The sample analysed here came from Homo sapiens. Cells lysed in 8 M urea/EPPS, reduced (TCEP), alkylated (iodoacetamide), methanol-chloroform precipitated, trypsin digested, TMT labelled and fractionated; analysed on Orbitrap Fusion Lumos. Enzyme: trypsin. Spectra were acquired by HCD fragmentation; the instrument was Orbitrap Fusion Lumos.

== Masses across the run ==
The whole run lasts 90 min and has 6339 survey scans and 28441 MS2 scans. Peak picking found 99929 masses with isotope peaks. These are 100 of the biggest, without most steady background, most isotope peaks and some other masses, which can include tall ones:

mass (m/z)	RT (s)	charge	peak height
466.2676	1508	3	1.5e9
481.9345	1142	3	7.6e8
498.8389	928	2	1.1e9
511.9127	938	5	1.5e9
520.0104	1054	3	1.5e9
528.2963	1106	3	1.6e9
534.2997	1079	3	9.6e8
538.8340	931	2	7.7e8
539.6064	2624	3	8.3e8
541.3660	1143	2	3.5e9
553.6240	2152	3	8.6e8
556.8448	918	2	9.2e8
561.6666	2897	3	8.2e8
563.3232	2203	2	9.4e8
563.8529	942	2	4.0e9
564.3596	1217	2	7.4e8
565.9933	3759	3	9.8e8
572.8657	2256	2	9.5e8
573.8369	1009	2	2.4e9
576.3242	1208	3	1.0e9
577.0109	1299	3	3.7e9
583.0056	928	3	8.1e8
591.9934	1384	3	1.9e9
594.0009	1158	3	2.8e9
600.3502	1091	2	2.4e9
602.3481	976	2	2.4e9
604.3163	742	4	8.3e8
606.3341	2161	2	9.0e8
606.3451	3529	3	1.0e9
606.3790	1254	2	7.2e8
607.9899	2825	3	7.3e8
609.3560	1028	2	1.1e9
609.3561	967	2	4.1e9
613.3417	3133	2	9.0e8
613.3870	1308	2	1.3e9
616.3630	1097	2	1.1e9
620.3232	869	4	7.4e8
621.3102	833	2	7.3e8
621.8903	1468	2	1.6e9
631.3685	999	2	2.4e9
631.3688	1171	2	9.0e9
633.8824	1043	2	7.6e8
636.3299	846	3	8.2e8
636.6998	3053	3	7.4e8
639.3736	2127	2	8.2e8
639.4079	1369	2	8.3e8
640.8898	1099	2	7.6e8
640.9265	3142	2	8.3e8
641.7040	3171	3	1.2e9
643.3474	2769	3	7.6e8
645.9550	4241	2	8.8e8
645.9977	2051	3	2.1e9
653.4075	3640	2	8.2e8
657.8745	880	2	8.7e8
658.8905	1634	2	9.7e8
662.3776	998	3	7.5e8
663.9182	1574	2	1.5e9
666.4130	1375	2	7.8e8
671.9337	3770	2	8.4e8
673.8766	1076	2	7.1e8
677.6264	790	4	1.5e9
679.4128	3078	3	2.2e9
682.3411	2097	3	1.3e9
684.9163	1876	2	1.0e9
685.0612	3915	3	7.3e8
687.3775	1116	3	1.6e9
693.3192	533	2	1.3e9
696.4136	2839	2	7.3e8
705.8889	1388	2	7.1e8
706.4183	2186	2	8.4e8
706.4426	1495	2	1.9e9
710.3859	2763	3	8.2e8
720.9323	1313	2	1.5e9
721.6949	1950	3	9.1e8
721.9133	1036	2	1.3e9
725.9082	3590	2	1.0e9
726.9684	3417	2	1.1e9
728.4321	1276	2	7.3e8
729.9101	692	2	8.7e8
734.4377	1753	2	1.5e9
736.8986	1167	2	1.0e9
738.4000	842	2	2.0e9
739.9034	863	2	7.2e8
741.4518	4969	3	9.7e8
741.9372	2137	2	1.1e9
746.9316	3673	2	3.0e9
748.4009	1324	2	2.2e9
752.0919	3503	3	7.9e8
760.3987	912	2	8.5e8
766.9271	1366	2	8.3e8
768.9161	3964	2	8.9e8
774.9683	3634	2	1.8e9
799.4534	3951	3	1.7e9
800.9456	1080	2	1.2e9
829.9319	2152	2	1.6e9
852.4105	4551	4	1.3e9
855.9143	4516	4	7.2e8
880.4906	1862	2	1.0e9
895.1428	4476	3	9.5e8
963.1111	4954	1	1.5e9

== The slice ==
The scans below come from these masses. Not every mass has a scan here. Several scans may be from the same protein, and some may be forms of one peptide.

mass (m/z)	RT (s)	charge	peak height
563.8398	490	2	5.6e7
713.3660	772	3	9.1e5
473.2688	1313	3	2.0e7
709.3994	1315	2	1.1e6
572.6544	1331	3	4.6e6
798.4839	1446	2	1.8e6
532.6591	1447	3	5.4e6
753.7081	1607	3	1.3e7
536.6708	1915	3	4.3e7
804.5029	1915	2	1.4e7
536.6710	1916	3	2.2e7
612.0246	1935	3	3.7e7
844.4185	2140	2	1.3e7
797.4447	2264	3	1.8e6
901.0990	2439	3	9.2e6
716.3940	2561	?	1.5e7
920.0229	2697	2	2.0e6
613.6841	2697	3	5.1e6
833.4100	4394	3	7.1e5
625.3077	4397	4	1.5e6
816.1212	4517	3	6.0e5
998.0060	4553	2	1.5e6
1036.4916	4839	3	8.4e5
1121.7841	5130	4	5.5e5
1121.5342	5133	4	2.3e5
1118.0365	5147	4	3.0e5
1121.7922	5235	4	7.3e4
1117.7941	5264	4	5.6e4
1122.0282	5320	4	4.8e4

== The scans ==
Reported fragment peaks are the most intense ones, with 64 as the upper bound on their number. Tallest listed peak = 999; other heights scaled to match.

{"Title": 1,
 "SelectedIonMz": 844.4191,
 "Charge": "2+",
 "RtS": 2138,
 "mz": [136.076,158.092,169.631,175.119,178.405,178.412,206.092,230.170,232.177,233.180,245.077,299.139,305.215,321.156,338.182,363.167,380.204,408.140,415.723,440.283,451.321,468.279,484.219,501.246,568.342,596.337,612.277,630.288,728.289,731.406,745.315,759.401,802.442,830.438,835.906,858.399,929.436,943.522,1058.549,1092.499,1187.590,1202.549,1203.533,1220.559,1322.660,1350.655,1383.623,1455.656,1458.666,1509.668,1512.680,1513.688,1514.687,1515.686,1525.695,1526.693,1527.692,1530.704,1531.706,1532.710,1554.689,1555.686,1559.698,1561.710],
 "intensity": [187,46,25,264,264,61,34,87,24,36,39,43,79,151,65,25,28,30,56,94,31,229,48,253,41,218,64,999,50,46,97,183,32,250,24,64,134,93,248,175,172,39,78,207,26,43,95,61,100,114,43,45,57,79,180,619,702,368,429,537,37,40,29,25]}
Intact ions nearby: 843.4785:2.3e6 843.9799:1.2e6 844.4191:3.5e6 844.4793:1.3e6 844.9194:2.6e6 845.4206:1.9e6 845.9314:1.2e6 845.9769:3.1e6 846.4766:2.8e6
Putative peptide: (tmtpro)-YQYAIDEYYR, high, 99%
Assignments:
- 136.076: imm. Y
- 158.092: y1-17
- 175.119: y1
- 245.077: DE internal
- 305.215: whole tag
- 321.156: y2-17
- 338.182: y2
- 363.167: QYA internal
- 408.140: DEY internal
- 440.283: a1
- 468.279: b1
- 484.219: y3-17
- 501.246: y3
- 568.342: a2
- 596.337: b2
- 612.277: y4-18
- 630.288: y4
- 728.289: y5-17
- 731.406: a3
- 745.315: y5
- 759.401: b3
- 802.442: a4
- 830.438: b4
- 835.906: precursor-17^2
- 858.399: y6
- 929.436: y7
- 943.522: b5
- 1058.549: b6
- 1092.499: y8
- 1187.590: b7
- 1202.549: y9-18
- 1203.533: y9-17
- 1220.559: y9
- 1322.660: a8
- 1350.655: b8

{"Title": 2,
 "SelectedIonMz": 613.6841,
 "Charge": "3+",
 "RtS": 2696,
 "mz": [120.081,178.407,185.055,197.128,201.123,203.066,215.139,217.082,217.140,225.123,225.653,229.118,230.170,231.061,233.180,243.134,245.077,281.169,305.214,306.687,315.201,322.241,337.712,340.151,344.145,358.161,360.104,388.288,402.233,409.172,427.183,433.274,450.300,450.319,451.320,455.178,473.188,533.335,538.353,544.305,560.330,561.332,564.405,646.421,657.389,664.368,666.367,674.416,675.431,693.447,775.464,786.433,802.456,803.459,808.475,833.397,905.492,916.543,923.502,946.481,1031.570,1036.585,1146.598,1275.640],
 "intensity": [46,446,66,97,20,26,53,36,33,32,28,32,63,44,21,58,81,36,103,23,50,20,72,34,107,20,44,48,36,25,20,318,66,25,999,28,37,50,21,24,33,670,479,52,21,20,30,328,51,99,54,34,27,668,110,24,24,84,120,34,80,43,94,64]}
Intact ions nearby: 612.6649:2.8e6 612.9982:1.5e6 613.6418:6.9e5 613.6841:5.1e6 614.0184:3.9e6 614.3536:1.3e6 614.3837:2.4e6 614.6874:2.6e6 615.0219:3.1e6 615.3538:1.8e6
Putative peptide: (tmtpro)-QQLELDDELK(tmtpro), high, 99%
Assignments:
- 201.123: LD-28 internal
- 203.066: DD-28 internal
- 215.139: LE-28 internal
- 217.082: DE-28 internal
- 225.123: LE-18 internal
- 229.118: LD internal
- 231.061: DD internal
- 243.134: LE internal
- 245.077: DE internal
- 305.214: whole tag
- 340.151: ELD-18 internal
- 344.145: LDD internal
- 358.161: ELD internal
- 360.104: DDE internal
- 433.274: b1
- 451.320: y1
- 473.188: ELDD internal
- 533.335: a2
- 544.305: b2-17
- 561.332: b2
- 564.405: y2
- 646.421: a3
- 657.389: b3-17
- 674.416: b3
- 675.431: y3-18
- 693.447: y3
- 775.464: a4
- 786.433: b4-17
- 803.459: b4
- 808.475: y4
- 905.492: y5-18
- 916.543: b5
- 923.502: y5
- 1031.570: b6
- 1036.585: y6
- 1146.598: b7
- 1275.640: b8

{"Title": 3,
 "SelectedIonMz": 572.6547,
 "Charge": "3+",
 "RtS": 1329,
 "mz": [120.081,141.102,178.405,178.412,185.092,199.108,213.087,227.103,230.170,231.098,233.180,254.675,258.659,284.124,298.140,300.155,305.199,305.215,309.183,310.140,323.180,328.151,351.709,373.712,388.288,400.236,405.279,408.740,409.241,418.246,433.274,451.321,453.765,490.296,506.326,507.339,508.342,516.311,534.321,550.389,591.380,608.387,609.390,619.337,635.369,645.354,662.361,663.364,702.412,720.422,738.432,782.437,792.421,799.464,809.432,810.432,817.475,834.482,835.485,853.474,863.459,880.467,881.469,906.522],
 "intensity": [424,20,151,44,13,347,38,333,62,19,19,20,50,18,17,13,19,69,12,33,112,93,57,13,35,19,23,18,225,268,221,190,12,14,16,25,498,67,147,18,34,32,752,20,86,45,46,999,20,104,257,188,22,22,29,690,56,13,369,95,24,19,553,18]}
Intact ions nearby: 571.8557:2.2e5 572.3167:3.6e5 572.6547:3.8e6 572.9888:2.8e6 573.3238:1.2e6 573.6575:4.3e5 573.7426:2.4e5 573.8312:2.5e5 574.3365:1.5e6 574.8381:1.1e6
Putative peptide: (tmtpro)-QTEFAPETGK(tmtpro), high, 99%
Assignments:
- 120.081: imm. F
- 199.108: PE-28 internal
- 213.087: TE-18 internal
- 227.103: PE internal
- 231.098: TE internal
- 254.675: y2^2
- 298.140: APE internal
- 305.199: y3^2
- 305.215: whole tag
- 310.140: PET-18 internal
- 328.151: PET internal
- 405.279: a1
- 409.241: y5-18^2
- 418.246: y5^2
- 433.274: b1
- 451.321: y1
- 453.765: y6^2
- 506.326: a2
- 508.342: y2
- 516.311: b2-18
- 534.321: b2
- 591.380: y3-18
- 609.390: y3
- 635.369: a3
- 645.354: b3-18
- 663.364: b3
- 720.422: y4-18
- 738.432: y4
- 782.437: a4
- 792.421: b4-18
- 810.432: b4
- 817.475: y5-18
- 835.485: y5
- 853.474: a5
- 863.459: b5-18
- 881.469: b5
- 906.522: y6

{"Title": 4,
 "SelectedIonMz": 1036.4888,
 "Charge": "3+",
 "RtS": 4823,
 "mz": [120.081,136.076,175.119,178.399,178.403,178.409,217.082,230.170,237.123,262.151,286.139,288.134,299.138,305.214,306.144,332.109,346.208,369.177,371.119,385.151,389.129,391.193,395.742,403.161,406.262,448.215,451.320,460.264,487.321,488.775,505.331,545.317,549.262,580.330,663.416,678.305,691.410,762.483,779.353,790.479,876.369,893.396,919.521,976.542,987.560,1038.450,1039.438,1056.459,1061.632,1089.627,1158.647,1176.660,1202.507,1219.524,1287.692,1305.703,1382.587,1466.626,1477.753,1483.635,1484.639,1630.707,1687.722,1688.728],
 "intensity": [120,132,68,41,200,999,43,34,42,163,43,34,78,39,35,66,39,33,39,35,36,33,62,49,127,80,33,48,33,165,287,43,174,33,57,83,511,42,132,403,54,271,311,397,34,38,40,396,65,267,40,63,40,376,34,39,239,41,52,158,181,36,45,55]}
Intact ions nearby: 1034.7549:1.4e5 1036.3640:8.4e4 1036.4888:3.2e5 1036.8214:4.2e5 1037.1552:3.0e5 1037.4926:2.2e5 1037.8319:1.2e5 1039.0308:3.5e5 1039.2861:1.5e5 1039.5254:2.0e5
Putative peptide: (tmtpro)-TVWVEGLSEDGFTYYYNTETGESR, high, 99%
Assignments:
- 120.081: imm. F
- 136.076: imm. Y
- 175.119: y1
- 217.082: SE internal
- 262.151: y2
- 286.139: VEG internal
- 288.134: GFT-18 internal
- 305.214: whole tag
- 306.144: GFT internal
- 332.109: SED internal
- 389.129: SEDG internal
- 391.193: y3
- 406.262: b1
- 448.215: y4
- 487.321: b2-18
- 505.331: b2
- 549.262: y5
- 663.416: a3
- 678.305: y6
- 691.410: b3
- 762.483: a4
- 779.353: y7
- 790.479: b4
- 876.369: y8-17
- 893.396: y8
- 919.521: b5
- 976.542: b6
- 1038.450: y9-18
- 1039.438: y9-17
- 1056.459: y9
- 1061.632: a7
- 1089.627: b7
- 1158.647: b8-18
- 1176.660: b8
- 1202.507: y10-17
- 1219.524: y10
- 1287.692: b9-18
- 1305.703: b9
- 1382.587: y11
- 1477.753: b11
- 1483.635: y12
- 1484.639: y12 isotope
- 1630.707: y13
- 1687.722: y14
- 1688.728: y14 isotope

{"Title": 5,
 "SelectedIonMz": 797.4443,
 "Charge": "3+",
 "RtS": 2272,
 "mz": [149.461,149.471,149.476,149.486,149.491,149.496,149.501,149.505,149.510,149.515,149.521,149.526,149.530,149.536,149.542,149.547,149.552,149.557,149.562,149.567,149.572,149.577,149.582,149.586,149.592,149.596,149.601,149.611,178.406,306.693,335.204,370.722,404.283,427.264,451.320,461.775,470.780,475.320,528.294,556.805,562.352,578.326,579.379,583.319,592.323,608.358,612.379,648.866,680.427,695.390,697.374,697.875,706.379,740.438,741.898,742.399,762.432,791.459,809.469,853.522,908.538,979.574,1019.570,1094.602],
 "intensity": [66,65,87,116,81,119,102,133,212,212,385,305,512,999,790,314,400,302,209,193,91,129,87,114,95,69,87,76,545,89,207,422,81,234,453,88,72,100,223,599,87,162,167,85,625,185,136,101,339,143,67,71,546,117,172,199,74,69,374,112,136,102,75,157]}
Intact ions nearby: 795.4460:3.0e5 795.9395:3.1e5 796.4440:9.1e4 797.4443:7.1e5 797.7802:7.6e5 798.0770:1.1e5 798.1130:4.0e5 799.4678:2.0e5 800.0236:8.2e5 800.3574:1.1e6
Putative peptide: (tmtpro)-VAHGALSDGAIDAVETQK(tmtpro), high, 99%
Assignments:
- 306.693: b3^2
- 335.204: b4^2
- 370.722: b5^2
- 404.283: b1
- 427.264: b6^2
- 451.320: y1
- 461.775: b7-18^2
- 470.780: b7^2
- 475.320: b2
- 528.294: b8^2
- 556.805: b9^2
- 562.352: y2-17
- 579.379: y2
- 583.319: b10-18^2
- 592.323: b10^2
- 612.379: b3
- 648.866: b11^2
- 680.427: y3
- 697.374: b12-18^2
- 697.875: b12-18^2 isotope
- 706.379: b12^2
- 740.438: b5
- 741.898: b13^2
- 742.399: b13^2 isotope
- 791.459: y4-18
- 809.469: y4
- 853.522: b6
- 908.538: y5
- 979.574: y6
- 1094.602: y7

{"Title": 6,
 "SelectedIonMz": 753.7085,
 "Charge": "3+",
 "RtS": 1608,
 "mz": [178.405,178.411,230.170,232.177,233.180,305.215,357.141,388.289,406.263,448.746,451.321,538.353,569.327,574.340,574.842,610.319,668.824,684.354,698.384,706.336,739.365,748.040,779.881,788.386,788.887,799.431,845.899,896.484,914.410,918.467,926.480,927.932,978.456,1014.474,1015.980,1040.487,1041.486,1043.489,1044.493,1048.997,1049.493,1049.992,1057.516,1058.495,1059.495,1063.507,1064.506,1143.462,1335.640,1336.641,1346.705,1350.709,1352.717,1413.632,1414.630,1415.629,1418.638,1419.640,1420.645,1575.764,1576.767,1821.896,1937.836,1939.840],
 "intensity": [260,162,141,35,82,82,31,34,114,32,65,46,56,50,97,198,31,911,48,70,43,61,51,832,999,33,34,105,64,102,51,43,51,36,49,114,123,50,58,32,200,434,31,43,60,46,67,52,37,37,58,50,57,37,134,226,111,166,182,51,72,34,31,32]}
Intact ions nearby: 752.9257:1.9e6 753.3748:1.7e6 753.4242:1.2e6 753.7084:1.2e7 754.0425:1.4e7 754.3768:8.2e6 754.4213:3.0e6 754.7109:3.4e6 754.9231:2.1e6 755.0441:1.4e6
Putative peptide: unknown

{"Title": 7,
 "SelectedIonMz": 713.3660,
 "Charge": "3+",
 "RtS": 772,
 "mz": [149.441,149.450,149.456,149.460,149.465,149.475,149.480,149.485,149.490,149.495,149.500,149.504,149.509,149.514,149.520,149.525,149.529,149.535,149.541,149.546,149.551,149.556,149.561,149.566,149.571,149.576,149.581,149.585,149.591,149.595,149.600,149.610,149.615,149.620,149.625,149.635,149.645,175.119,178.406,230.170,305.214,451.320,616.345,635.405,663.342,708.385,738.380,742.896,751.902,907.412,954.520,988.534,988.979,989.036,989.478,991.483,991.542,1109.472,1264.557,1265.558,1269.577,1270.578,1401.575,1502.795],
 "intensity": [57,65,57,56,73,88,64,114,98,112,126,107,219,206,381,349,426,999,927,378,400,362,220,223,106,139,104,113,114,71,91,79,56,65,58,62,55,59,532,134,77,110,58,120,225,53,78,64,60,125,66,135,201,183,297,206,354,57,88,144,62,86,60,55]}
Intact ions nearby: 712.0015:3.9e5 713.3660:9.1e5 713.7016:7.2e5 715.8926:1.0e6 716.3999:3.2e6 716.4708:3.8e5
Putative peptide: (tmtpro)-K(tmtpro)YESDEDSLGSSGR, fairly high, 90%
Assignments:
- 175.119: y1
- 305.214: whole tag
- 616.345: b5^2
- 663.342: y7
- 738.380: b7^2
- 907.412: y9
- 1109.472: y11
- 1401.575: y13

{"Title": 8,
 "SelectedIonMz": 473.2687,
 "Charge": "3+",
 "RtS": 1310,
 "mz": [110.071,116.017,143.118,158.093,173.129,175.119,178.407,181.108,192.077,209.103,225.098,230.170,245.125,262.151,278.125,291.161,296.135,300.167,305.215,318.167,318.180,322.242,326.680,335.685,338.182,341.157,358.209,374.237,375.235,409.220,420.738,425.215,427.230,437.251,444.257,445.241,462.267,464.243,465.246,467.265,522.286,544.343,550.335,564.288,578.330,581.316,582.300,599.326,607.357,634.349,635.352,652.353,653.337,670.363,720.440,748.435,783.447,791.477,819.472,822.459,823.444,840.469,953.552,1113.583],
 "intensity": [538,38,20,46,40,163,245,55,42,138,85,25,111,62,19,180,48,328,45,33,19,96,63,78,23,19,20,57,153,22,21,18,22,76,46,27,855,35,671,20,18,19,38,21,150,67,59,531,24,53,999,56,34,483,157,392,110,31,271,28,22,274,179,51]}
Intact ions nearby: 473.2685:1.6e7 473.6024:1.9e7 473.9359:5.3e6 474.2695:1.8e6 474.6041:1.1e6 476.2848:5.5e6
Putative peptide: (tmtpro)-C(cam)LGLAHSLSR, high, 99%
Assignments:
- 110.071: imm. H
- 158.093: y1-17
- 175.119: y1
- 181.108: AH-28 internal
- 209.103: AH internal
- 225.098: HS internal
- 245.125: y2-17
- 262.151: y2
- 278.125: AHS-18 internal
- 291.161: y5-18^2
- 296.135: AHS internal
- 300.167: y5^2
- 305.215: whole tag
- 326.680: y6-18^2
- 335.685: y6^2
- 338.182: HSL internal
- 358.209: y3-17
- 375.235: y3
- 409.220: LAHS internal
- 420.738: y8^2
- 425.215: HSLS internal
- 437.251: a1
- 444.257: y4-18
- 445.241: y4-17
- 462.267: y4
- 465.246: b1
- 467.265: precursor-18^3
- 522.286: b7^2
- 550.335: a2
- 578.330: b2
- 581.316: y5-18
- 582.300: y5-17
- 599.326: y5
- 607.357: a3
- 635.352: b3
- 652.353: y6-18
- 653.337: y6-17
- 670.363: y6
- 720.440: a4
- 748.435: b4
- 783.447: y7
- 791.477: a5
- 819.472: b5
- 822.459: y8-18
- 823.444: y8-17
- 840.469: y8
- 953.552: y9

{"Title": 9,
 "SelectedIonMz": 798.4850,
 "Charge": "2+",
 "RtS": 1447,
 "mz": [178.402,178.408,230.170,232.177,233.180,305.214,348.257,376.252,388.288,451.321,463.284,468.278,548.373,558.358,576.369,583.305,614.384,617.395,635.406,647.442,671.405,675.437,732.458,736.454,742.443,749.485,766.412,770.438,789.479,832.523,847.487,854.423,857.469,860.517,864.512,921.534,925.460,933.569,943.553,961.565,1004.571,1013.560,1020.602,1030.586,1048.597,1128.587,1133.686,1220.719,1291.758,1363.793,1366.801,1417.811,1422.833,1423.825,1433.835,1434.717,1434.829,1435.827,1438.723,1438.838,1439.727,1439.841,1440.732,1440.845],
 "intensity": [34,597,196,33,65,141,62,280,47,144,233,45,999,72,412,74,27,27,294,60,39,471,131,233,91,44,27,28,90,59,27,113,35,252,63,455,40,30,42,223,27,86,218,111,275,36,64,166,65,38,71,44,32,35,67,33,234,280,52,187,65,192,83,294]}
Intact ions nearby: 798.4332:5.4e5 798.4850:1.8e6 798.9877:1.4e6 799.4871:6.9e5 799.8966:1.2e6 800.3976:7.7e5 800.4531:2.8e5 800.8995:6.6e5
Putative peptide: (tmtpro)-ASLVGQTSPK(tmtpro), high, 99%
Assignments:
- 305.214: whole tag
- 348.257: a1
- 376.252: b1
- 451.321: y1
- 463.284: b2
- 548.373: y2
- 558.358: b3-18
- 576.369: b3
- 617.395: y3-18
- 635.406: y3
- 647.442: a4
- 675.437: b4
- 732.458: b5
- 736.454: y4
- 789.479: precursor-18^2
- 832.523: a6
- 847.487: y5-17
- 860.517: b6
- 864.512: y5
- 921.534: y6
- 933.569: a7
- 943.553: b7-18
- 961.565: b7
- 1020.602: y7
- 1030.586: b8-18
- 1048.597: b8
- 1133.686: y8
- 1220.719: y9

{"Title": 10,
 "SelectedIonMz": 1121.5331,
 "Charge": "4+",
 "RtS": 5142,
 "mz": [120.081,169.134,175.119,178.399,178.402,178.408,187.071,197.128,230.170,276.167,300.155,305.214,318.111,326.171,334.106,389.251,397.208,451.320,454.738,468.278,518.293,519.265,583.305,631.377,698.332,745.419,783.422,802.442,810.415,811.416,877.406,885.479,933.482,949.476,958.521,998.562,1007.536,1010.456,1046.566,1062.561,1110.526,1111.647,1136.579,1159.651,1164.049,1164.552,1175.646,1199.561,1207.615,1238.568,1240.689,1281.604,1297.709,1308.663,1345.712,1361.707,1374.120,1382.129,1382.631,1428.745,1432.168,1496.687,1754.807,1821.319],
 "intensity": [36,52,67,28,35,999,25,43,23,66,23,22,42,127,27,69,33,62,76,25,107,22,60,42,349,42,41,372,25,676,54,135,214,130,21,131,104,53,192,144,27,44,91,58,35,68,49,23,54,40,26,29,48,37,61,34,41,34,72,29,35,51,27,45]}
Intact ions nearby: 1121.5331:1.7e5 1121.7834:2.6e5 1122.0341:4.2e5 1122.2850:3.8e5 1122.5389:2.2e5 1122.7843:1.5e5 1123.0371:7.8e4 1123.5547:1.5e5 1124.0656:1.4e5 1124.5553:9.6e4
Putative peptide: (tmtpro)-YDDIPVEATGNNC(cam)PPHIESFSDVEM(ox)GEIIMGNIELTR, fairly high, 90%; else (tmtpro)-YDDIPVEATGNNC(cam)PPHIESFSDVEMGEIIM(ox)GNIELTR, very low, 5%
These differ only in where the modification sits.
Assignments (best match):
- 120.081: imm. F
- 169.134: PV-28 internal
- 175.119: y1
- 187.071: GE internal
- 197.128: PV internal
- 276.167: y2
- 300.155: VEA internal
- 305.214: whole tag
- 326.171: DIP internal
- 334.106: EM(ox)G internal
- 389.251: y3
- 397.208: PVEA internal
- 468.278: b1
- 518.293: y4
- 583.305: b2
- 631.377: y5
- 698.332: b3
- 745.419: y6
- 783.422: a4
- 802.442: y7
- 811.416: b4
- 933.482: y8
- 1007.536: b6
- 1046.566: y9
- 1136.579: b7
- 1159.651: y10
- 1164.049: b18^2
- 1164.552: b18^2 isotope
- 1207.615: b8
- 1308.663: b9
- 1345.712: y12
- 1382.129: b22^2
- 1382.631: b22^2 isotope
- 1428.745: y13-64

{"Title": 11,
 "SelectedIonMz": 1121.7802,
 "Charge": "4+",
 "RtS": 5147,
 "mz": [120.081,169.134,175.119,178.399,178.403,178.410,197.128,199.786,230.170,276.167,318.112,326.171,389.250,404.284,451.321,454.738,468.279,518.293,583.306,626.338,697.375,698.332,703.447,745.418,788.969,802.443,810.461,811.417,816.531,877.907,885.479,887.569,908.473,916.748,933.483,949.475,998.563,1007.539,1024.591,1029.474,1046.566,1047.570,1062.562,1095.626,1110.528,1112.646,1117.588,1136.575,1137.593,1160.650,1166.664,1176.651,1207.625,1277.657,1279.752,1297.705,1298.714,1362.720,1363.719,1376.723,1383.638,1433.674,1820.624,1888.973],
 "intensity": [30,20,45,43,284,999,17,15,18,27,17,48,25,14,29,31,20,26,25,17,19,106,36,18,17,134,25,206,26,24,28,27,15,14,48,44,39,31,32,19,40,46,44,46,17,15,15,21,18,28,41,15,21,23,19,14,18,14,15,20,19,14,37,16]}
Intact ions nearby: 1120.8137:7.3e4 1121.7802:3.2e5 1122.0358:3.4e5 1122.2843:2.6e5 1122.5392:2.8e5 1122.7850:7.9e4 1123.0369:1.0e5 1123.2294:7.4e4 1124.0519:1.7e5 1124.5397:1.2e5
Putative peptide: (tmtpro)-YDDIPVEATGN(deam)NC(cam)PPHIESFSDVEMGEIIM(ox)GNIELTR, very low, 25%; else (tmtpro)-YDDIPVEATGNN(deam)C(cam)PPHIESFSDVEMGEIIM(ox)GNIELTR, very low, 25%; else (tmtpro)-YDDIPVEATGNNC(cam)PPHIESFSDVEM(ox)GEIIMGNIELTR with an M+1 precursor, very low, 20%; else (tmtpro)-YDDIPVEATGSNC(cam)PPHIENFSDIDM(ox)GEIIMGNIELTR with an M+1 precursor, very low, 10%
Assignments (best match):
- 120.081: imm. F
- 175.119: y1
- 276.167: y2
- 318.112: EMG internal
- 326.171: DIP internal
- 389.250: y3
- 468.279: b1
- 518.293: y4
- 583.306: b2
- 698.332: b3
- 745.418: y6
- 802.443: y7
- 811.417: b4
- 885.479: y8-64
- 908.473: b5
- 949.475: y8
- 998.563: y9-64
- 1007.539: b6
- 1062.562: y9
- 1136.575: b7
- 1207.625: b8
- 1297.705: y12-64
- 1298.714: y12-64 isotope

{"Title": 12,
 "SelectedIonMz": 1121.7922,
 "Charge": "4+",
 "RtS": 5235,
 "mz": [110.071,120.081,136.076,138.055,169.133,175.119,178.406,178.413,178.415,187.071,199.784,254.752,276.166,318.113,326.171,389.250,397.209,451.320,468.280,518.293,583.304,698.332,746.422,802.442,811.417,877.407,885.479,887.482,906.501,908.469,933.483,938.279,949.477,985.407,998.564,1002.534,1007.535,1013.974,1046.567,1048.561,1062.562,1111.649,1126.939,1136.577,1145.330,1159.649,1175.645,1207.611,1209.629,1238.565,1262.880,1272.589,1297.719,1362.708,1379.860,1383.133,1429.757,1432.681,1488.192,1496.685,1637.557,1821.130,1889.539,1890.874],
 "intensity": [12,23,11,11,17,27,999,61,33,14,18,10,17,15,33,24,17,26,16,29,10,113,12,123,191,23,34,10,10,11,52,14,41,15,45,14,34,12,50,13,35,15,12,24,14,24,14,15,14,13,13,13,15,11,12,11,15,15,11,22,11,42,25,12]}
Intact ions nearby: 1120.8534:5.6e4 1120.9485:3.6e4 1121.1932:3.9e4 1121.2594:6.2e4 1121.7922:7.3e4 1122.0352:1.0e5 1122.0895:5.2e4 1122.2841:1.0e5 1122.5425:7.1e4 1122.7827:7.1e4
Putative peptide: (tmtpro)-YDDIPVEATGNNC(cam)PPHIESFSDVEM(ox)GEIIMGNIELTR with an M+1 precursor, low, 60%; else (tmtpro)-YDDIPVEATGNNC(cam)PPHIESFSDVEMGEIIM(ox)GNIELTR with an M+1 precursor, very low, 10%; else (tmtpro)-YDDIPVEATGSNC(cam)PPHIENFSDIDM(ox)GEIIMGNIELTR with an M+1 precursor, very low, 5%
Assignments (best match):
- 110.071: imm. H
- 120.081: imm. F
- 136.076: imm. Y
- 175.119: y1
- 276.166: y2
- 326.171: DIP internal
- 389.250: y3
- 397.209: PVEA internal
- 468.280: b1
- 518.293: y4
- 583.304: b2
- 698.332: b3
- 802.442: y7
- 811.417: b4
- 908.469: b5
- 933.483: y8
- 1007.535: b6
- 1046.567: y9
- 1136.577: b7
- 1159.649: y10
- 1207.611: b8
- 1272.589: b20-17^2

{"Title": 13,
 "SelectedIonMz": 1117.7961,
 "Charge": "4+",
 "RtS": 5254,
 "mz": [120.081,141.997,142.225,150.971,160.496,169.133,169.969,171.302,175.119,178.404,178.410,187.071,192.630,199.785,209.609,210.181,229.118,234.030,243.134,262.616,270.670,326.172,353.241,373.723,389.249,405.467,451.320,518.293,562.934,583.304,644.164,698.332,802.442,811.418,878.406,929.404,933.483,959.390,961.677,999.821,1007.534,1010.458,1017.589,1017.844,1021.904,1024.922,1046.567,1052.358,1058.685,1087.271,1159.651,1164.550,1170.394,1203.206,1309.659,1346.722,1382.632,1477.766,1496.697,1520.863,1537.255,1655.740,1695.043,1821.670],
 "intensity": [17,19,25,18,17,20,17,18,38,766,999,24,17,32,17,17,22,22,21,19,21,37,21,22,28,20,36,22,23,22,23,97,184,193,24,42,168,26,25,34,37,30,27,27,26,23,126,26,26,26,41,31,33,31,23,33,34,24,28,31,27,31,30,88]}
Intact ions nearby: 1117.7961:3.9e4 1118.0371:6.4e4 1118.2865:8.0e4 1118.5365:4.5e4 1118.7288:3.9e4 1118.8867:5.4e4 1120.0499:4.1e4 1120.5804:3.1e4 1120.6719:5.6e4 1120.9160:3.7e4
Putative peptide: (tmtpro)-YDDIPVEATGSNC(cam)PPHIENFSDIDMGEIIMGNIELTR with an M+1 precursor, very low, 25%; else (tmtpro)-YDDIPVEATGNNC(cam)PPHIESFSDVEMGEIIMGNIELTR with an M+1 precursor, very low, 25%; else (tmtpro)-YDDIPVEATGNN(deam)C(cam)PPHIESFSDVEMGEIIMGNIELTR, very low, 20%; else (tmtpro)-YDDIPVEATGN(deam)NC(cam)PPHIESFSDVEMGEIIMGNIELTR, very low, 20%
Assignments (best match):
- 120.081: imm. F
- 175.119: y1
- 326.172: DIP internal
- 389.249: y3
- 518.293: y4
- 583.304: b2
- 698.332: b3
- 802.442: y7
- 811.418: b4
- 933.483: y8
- 1007.534: b6
- 1046.567: y9
- 1159.651: y10

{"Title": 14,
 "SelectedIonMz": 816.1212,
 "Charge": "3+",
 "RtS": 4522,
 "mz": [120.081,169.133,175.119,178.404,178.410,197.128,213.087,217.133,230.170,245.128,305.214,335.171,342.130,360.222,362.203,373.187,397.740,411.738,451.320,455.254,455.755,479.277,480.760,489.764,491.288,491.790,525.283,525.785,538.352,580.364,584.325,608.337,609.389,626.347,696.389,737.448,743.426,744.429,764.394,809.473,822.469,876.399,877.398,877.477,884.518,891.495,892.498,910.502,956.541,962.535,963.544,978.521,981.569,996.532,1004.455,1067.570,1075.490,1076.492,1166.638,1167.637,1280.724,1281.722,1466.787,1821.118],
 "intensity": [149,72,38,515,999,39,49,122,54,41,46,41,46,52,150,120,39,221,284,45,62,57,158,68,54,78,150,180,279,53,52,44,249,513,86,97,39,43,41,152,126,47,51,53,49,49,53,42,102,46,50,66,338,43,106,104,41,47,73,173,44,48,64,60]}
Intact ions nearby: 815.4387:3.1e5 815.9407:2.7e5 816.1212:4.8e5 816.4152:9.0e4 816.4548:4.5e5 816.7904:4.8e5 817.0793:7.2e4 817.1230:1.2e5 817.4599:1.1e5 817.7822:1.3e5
Putative peptide: (tmtpro)-SSFPVSSAVLGEPFQASK(tmtpro), high, 99%
Assignments:
- 120.081: imm. F
- 305.214: whole tag
- 360.222: y4-18^2
- 373.187: PFQ internal
- 451.320: y1
- 479.277: b2
- 491.288: y6^2
- 538.352: y2
- 584.325: y8^2
- 608.337: b3-18
- 609.389: y3
- 626.347: b3
- 737.448: y4
- 822.469: b5
- 884.518: y5
- 891.495: b6-18
- 892.498: b6-18 isotope
- 978.521: b7-18
- 981.569: y6
- 996.532: b7
- 1067.570: b8
- 1166.638: b9
- 1167.637: y8
- 1280.724: y9
- 1281.722: y9 isotope

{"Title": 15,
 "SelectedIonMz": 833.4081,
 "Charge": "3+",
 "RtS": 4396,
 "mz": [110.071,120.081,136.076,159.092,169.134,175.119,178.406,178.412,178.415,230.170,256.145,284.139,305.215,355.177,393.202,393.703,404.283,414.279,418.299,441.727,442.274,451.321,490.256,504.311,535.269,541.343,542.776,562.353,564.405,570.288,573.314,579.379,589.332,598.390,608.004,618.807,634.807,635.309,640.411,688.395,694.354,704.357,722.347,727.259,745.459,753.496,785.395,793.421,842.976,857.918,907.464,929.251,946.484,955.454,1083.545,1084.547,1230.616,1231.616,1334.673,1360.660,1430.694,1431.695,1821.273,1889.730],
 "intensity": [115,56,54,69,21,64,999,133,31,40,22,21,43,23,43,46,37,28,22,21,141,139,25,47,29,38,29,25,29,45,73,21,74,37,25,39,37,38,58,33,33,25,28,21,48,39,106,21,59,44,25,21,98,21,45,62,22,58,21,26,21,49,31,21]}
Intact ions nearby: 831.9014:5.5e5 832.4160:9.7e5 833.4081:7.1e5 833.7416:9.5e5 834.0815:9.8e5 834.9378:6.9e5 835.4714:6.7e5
Putative peptide: (tmtpro)-HMPDPWAEFHLEDIATER, high, 99%
Assignments:
- 110.071: imm. H
- 120.081: imm. F
- 159.092: imm. W
- 175.119: y1
- 305.215: whole tag
- 355.177: PWA internal
- 393.202: b4^2
- 414.279: a1
- 441.727: b5^2
- 442.274: b1
- 570.288: b7^2
- 573.314: b2
- 589.332: y5
- 634.807: b8^2
- 635.309: b8^2 isotope
- 704.357: y6
- 785.395: b4
- 946.484: y8
- 955.454: b13^2
- 1083.545: y9
- 1230.616: y10
- 1430.694: y12

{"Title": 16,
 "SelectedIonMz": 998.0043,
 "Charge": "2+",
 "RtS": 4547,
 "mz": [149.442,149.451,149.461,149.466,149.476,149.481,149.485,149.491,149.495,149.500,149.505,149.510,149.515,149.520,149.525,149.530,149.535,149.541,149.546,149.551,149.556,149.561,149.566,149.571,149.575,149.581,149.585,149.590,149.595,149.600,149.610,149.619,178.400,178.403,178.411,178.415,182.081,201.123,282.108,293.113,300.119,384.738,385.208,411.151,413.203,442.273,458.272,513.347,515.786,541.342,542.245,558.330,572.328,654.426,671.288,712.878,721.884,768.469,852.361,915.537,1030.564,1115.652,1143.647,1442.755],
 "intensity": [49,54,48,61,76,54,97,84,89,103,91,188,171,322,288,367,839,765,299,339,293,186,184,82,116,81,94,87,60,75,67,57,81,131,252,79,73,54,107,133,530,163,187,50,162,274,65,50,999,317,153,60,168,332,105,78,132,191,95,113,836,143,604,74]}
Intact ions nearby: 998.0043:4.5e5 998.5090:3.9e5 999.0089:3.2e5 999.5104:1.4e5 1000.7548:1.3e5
Putative peptide: (tmtpro)-HVINFDLPSDIEEY, high, 99%
Assignments:
- 182.081: y1
- 282.108: PSD-18 internal
- 293.113: y2-18
- 300.119: PSD internal
- 413.203: DLPS internal
- 442.273: b1
- 513.347: a2
- 541.342: b2
- 542.245: PSDIE internal
- 572.328: b7^2
- 654.426: b3
- 671.288: PSDIEE internal
- 712.878: b10-18^2
- 721.884: b10^2
- 768.469: b4
- 852.361: y7
- 915.537: b5
- 1030.564: b6
- 1115.652: a7
- 1143.647: b7
- 1442.755: b10

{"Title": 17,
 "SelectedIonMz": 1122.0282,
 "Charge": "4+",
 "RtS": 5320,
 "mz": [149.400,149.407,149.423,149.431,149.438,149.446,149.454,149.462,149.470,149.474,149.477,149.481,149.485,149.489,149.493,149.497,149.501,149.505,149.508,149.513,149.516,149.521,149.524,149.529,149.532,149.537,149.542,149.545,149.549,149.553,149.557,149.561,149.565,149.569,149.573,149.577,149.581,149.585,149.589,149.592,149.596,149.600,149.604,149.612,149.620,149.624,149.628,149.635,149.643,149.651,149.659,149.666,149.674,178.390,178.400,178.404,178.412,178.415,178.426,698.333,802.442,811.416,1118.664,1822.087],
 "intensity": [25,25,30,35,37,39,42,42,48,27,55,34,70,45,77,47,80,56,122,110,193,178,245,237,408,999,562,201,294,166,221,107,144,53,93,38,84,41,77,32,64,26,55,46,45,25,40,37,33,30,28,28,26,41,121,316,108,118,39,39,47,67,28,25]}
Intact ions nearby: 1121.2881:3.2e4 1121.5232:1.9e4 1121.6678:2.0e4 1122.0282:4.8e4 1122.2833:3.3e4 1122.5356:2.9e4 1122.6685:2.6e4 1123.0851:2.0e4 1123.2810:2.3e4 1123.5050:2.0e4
Putative peptide: (tmtpro)-YDDIPVEATGNN(deam)C(cam)PPHIESFSDVEM(ox)GEIIMGNIELTR with an M+1 precursor, very low, 30%; else (tmtpro)-YDDIPVEATGN(deam)NC(cam)PPHIESFSDVEM(ox)GEIIMGNIELTR with an M+1 precursor, very low, 25%
Assignments (best match):
- 698.333: b3
- 802.442: y7
- 811.416: b4

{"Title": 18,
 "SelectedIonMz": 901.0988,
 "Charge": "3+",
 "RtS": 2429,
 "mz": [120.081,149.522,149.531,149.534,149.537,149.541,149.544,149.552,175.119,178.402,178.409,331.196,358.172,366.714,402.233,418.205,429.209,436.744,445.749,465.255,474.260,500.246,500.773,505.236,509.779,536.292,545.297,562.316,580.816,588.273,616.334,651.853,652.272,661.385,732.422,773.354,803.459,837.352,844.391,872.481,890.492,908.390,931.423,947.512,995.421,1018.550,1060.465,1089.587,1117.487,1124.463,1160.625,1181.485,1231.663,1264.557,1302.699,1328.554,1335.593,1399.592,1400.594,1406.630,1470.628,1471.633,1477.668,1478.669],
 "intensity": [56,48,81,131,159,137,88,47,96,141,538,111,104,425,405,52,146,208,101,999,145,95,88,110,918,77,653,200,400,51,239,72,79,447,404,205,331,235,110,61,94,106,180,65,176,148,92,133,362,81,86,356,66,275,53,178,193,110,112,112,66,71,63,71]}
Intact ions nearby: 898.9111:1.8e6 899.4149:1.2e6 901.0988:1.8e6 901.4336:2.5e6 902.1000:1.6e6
Putative peptide: (tmtpro)-GEAVAASGAAAAAAFGESAGQM(ox)SNER, high, 99%
Assignments:
- 120.081: imm. F
- 175.119: y1
- 418.205: y3
- 505.236: y4
- 562.316: b3
- 588.273: y5-64
- 652.272: y5
- 661.385: b4
- 732.422: b5
- 773.354: y7-64
- 803.459: b6
- 837.352: y7
- 844.391: y8-64
- 872.481: b7-18
- 890.492: b7
- 908.390: y8
- 931.423: y9-64
- 947.512: b8
- 995.421: y9
- 1018.550: b9
- 1060.465: y10-64
- 1089.587: b10
- 1117.487: y11-64
- 1124.463: y10
- 1160.625: b11
- 1181.485: y11
- 1231.663: b12
- 1264.557: y12-64
- 1302.699: b13
- 1328.554: y12
- 1335.593: y13-64
- 1399.592: y13
- 1400.594: y13 isotope
- 1406.630: y14-64
- 1470.628: y14
- 1471.633: y14 isotope
- 1477.668: y15-64
- 1478.669: y15-64 isotope

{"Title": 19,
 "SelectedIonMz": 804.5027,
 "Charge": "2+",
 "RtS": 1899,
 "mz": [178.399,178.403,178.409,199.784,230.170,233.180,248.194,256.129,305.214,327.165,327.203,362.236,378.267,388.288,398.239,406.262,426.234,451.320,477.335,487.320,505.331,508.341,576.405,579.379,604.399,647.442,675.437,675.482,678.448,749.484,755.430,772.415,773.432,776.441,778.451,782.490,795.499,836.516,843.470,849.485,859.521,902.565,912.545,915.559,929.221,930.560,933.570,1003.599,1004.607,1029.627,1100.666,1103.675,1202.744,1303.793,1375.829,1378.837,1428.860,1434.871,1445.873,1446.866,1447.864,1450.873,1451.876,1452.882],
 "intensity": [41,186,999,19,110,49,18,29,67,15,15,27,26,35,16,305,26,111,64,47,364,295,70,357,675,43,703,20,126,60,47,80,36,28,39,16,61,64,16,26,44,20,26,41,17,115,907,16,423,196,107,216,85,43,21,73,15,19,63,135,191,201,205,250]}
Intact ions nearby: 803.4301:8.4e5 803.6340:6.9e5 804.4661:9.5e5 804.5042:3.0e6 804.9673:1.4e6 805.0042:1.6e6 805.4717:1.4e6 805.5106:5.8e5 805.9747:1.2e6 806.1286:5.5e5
Putative peptide: (tmtpro)-TVVAPSAVAGK(tmtpro), high, 99%
Assignments:
- 256.129: APS internal
- 305.214: whole tag
- 327.165: APSA internal
- 378.267: a1
- 406.262: b1
- 426.234: PSAVA internal
- 451.320: y1
- 477.335: a2
- 487.320: b2-18
- 505.331: b2
- 508.341: y2
- 576.405: a3
- 579.379: y3
- 604.399: b3
- 647.442: a4
- 675.437: b4
- 678.448: y4
- 749.484: y5
- 795.499: precursor-18^2
- 836.516: y6
- 859.521: b6
- 902.565: a7
- 912.545: b7-18
- 915.559: y7-18
- 930.560: b7
- 933.570: y7
- 1004.607: y8
- 1029.627: b8
- 1100.666: b9
- 1103.675: y9
- 1202.744: y10

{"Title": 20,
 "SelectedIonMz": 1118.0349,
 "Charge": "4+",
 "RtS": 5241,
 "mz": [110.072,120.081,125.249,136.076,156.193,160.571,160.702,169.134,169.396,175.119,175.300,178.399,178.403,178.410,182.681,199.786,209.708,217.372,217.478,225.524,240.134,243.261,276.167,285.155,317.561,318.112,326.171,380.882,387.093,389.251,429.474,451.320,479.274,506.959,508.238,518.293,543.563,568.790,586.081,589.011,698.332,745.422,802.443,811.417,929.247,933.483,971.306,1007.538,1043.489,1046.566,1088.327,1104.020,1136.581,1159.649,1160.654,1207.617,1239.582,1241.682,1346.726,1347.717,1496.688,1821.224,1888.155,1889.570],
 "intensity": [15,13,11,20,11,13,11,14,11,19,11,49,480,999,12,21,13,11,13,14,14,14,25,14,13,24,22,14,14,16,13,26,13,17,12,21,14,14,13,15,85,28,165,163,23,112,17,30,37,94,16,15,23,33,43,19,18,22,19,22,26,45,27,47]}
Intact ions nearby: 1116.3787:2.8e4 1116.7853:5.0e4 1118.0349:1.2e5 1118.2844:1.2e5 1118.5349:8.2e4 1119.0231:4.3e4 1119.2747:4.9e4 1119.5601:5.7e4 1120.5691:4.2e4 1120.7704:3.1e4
Putative peptide: (tmtpro)-YDDIPVEATGSNC(cam)PPHIENFSDIDMGEIIMGNIELTR with an M+2 precursor, low, 40%; else (tmtpro)-YDDIPVEATGNNC(cam)PPHIESFSDVEMGEIIMGNIELTR with an M+2 precursor, low, 40%
The evidence is split between these peptides.
Assignments (best match):
- 110.072: imm. H
- 120.081: imm. F
- 136.076: imm. Y
- 175.119: y1
- 276.167: y2
- 285.155: GNI internal
- 318.112: MGE internal
- 326.171: DIP internal
- 389.251: y3
- 518.293: y4
- 698.332: b3
- 745.422: y6
- 802.443: y7
- 811.417: b4
- 933.483: y8
- 1007.538: b6
- 1046.566: y9
- 1136.581: b7
- 1159.649: y10
- 1160.654: y10 isotope
- 1207.617: b8

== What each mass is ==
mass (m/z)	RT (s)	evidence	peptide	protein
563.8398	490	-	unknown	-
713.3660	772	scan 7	(tmtpro)-K(tmtpro)YESDEDSLGSSGR	EEF2K
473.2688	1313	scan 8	(tmtpro)-C(cam)LGLAHSLSR	NOP58
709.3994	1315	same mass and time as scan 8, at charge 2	(tmtpro)-C(cam)LGLAHSLSR	NOP58
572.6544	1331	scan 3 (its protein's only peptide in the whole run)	(tmtpro)-QTEFAPETGK(tmtpro)	ARL14EP (rests on one peptide)
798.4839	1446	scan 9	(tmtpro)-ASLVGQTSPK(tmtpro)	NOP58
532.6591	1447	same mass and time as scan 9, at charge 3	(tmtpro)-ASLVGQTSPK(tmtpro)	NOP58
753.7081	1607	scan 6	unknown	-
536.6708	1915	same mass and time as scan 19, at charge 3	(tmtpro)-TVVAPSAVAGK(tmtpro)	NDUFB11
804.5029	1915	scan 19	(tmtpro)-TVVAPSAVAGK(tmtpro)	NDUFB11
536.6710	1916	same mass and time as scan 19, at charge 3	(tmtpro)-TVVAPSAVAGK(tmtpro)	NDUFB11
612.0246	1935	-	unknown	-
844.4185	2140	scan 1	(tmtpro)-YQYAIDEYYR	FAM177A1
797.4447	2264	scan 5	(tmtpro)-VAHGALSDGAIDAVETQK(tmtpro)	MCM3AP
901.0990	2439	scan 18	(tmtpro)-GEAVAASGAAAAAAFGESAGQM(ox)SNER	FAM177A1
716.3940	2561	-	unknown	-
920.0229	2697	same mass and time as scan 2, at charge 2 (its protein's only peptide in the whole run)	(tmtpro)-QQLELDDELK(tmtpro)	BECN1 (rests on one peptide)
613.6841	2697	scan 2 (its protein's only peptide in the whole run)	(tmtpro)-QQLELDDELK(tmtpro)	BECN1 (rests on one peptide)
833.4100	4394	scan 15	(tmtpro)-HMPDPWAEFHLEDIATER	EEF2K
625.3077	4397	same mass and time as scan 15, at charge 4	(tmtpro)-HMPDPWAEFHLEDIATER	EEF2K
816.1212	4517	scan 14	(tmtpro)-SSFPVSSAVLGEPFQASK(tmtpro)	MCM3AP
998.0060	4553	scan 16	(tmtpro)-HVINFDLPSDIEEY	DDX3X (or a close relative)
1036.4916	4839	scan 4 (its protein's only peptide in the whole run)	(tmtpro)-TVWVEGLSEDGFTYYYNTETGESR	WBP4 (rests on one peptide)
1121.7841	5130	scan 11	(tmtpro)-YDDIPVEATGN(deam)NC(cam)PPHIESFSDVEMGEIIM(ox)GNIELTR (only a guess)	DDX3X, if the peptide is right
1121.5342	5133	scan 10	(tmtpro)-YDDIPVEATGNNC(cam)PPHIESFSDVEM(ox)GEIIMGNIELTR (site uncertain)	DDX3X
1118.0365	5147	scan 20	(tmtpro)-YDDIPVEATGSNC(cam)PPHIENFSDIDMGEIIMGNIELTR with an M+2 precursor (only a guess)	-
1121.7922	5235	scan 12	(tmtpro)-YDDIPVEATGNNC(cam)PPHIESFSDVEM(ox)GEIIMGNIELTR with an M+1 precursor (uncertain)	DDX3X, if the peptide is right
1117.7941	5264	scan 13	(tmtpro)-YDDIPVEATGSNC(cam)PPHIENFSDIDMGEIIMGNIELTR with an M+1 precursor (only a guess)	-
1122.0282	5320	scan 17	(tmtpro)-YDDIPVEATGNN(deam)C(cam)PPHIESFSDVEM(ox)GEIIMGNIELTR with an M+1 precursor (only a guess)	DDX3X, if the peptide is right

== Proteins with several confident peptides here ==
- Scans 1 and 18: 2 peptides of Protein FAM177A1 (FAM177A1, Q8N128). These scans cover residues 12-37 and 132-141 of its 213 residues.
- Scans 5 and 14: 2 peptides of Germinal-center associated nuclear protein (MCM3AP, O60318). These scans cover residues 250-267 and 1431-1448 of its 1980 residues.
- Scans 7 and 15: 2 peptides of Eukaryotic elongation factor 2 kinase (EEF2K, O00418). These scans cover residues 94-111 and 467-480 of its 725 residues.
- Scans 8 and 9: 2 peptides of Nucleolar protein 58 (NOP58, Q9Y2X3). These scans cover residues 139-148 and 344-353 of its 529 residues.
- Scans 10 and 16: 2 peptides of ATP-dependent RNA helicase DDX3X (DDX3X, O00571). These scans cover residues 163-199 and 512-525 of its 662 residues. 1 of the peptides could also come from a close relative. Scans 11, 12 and 17 may belong here too.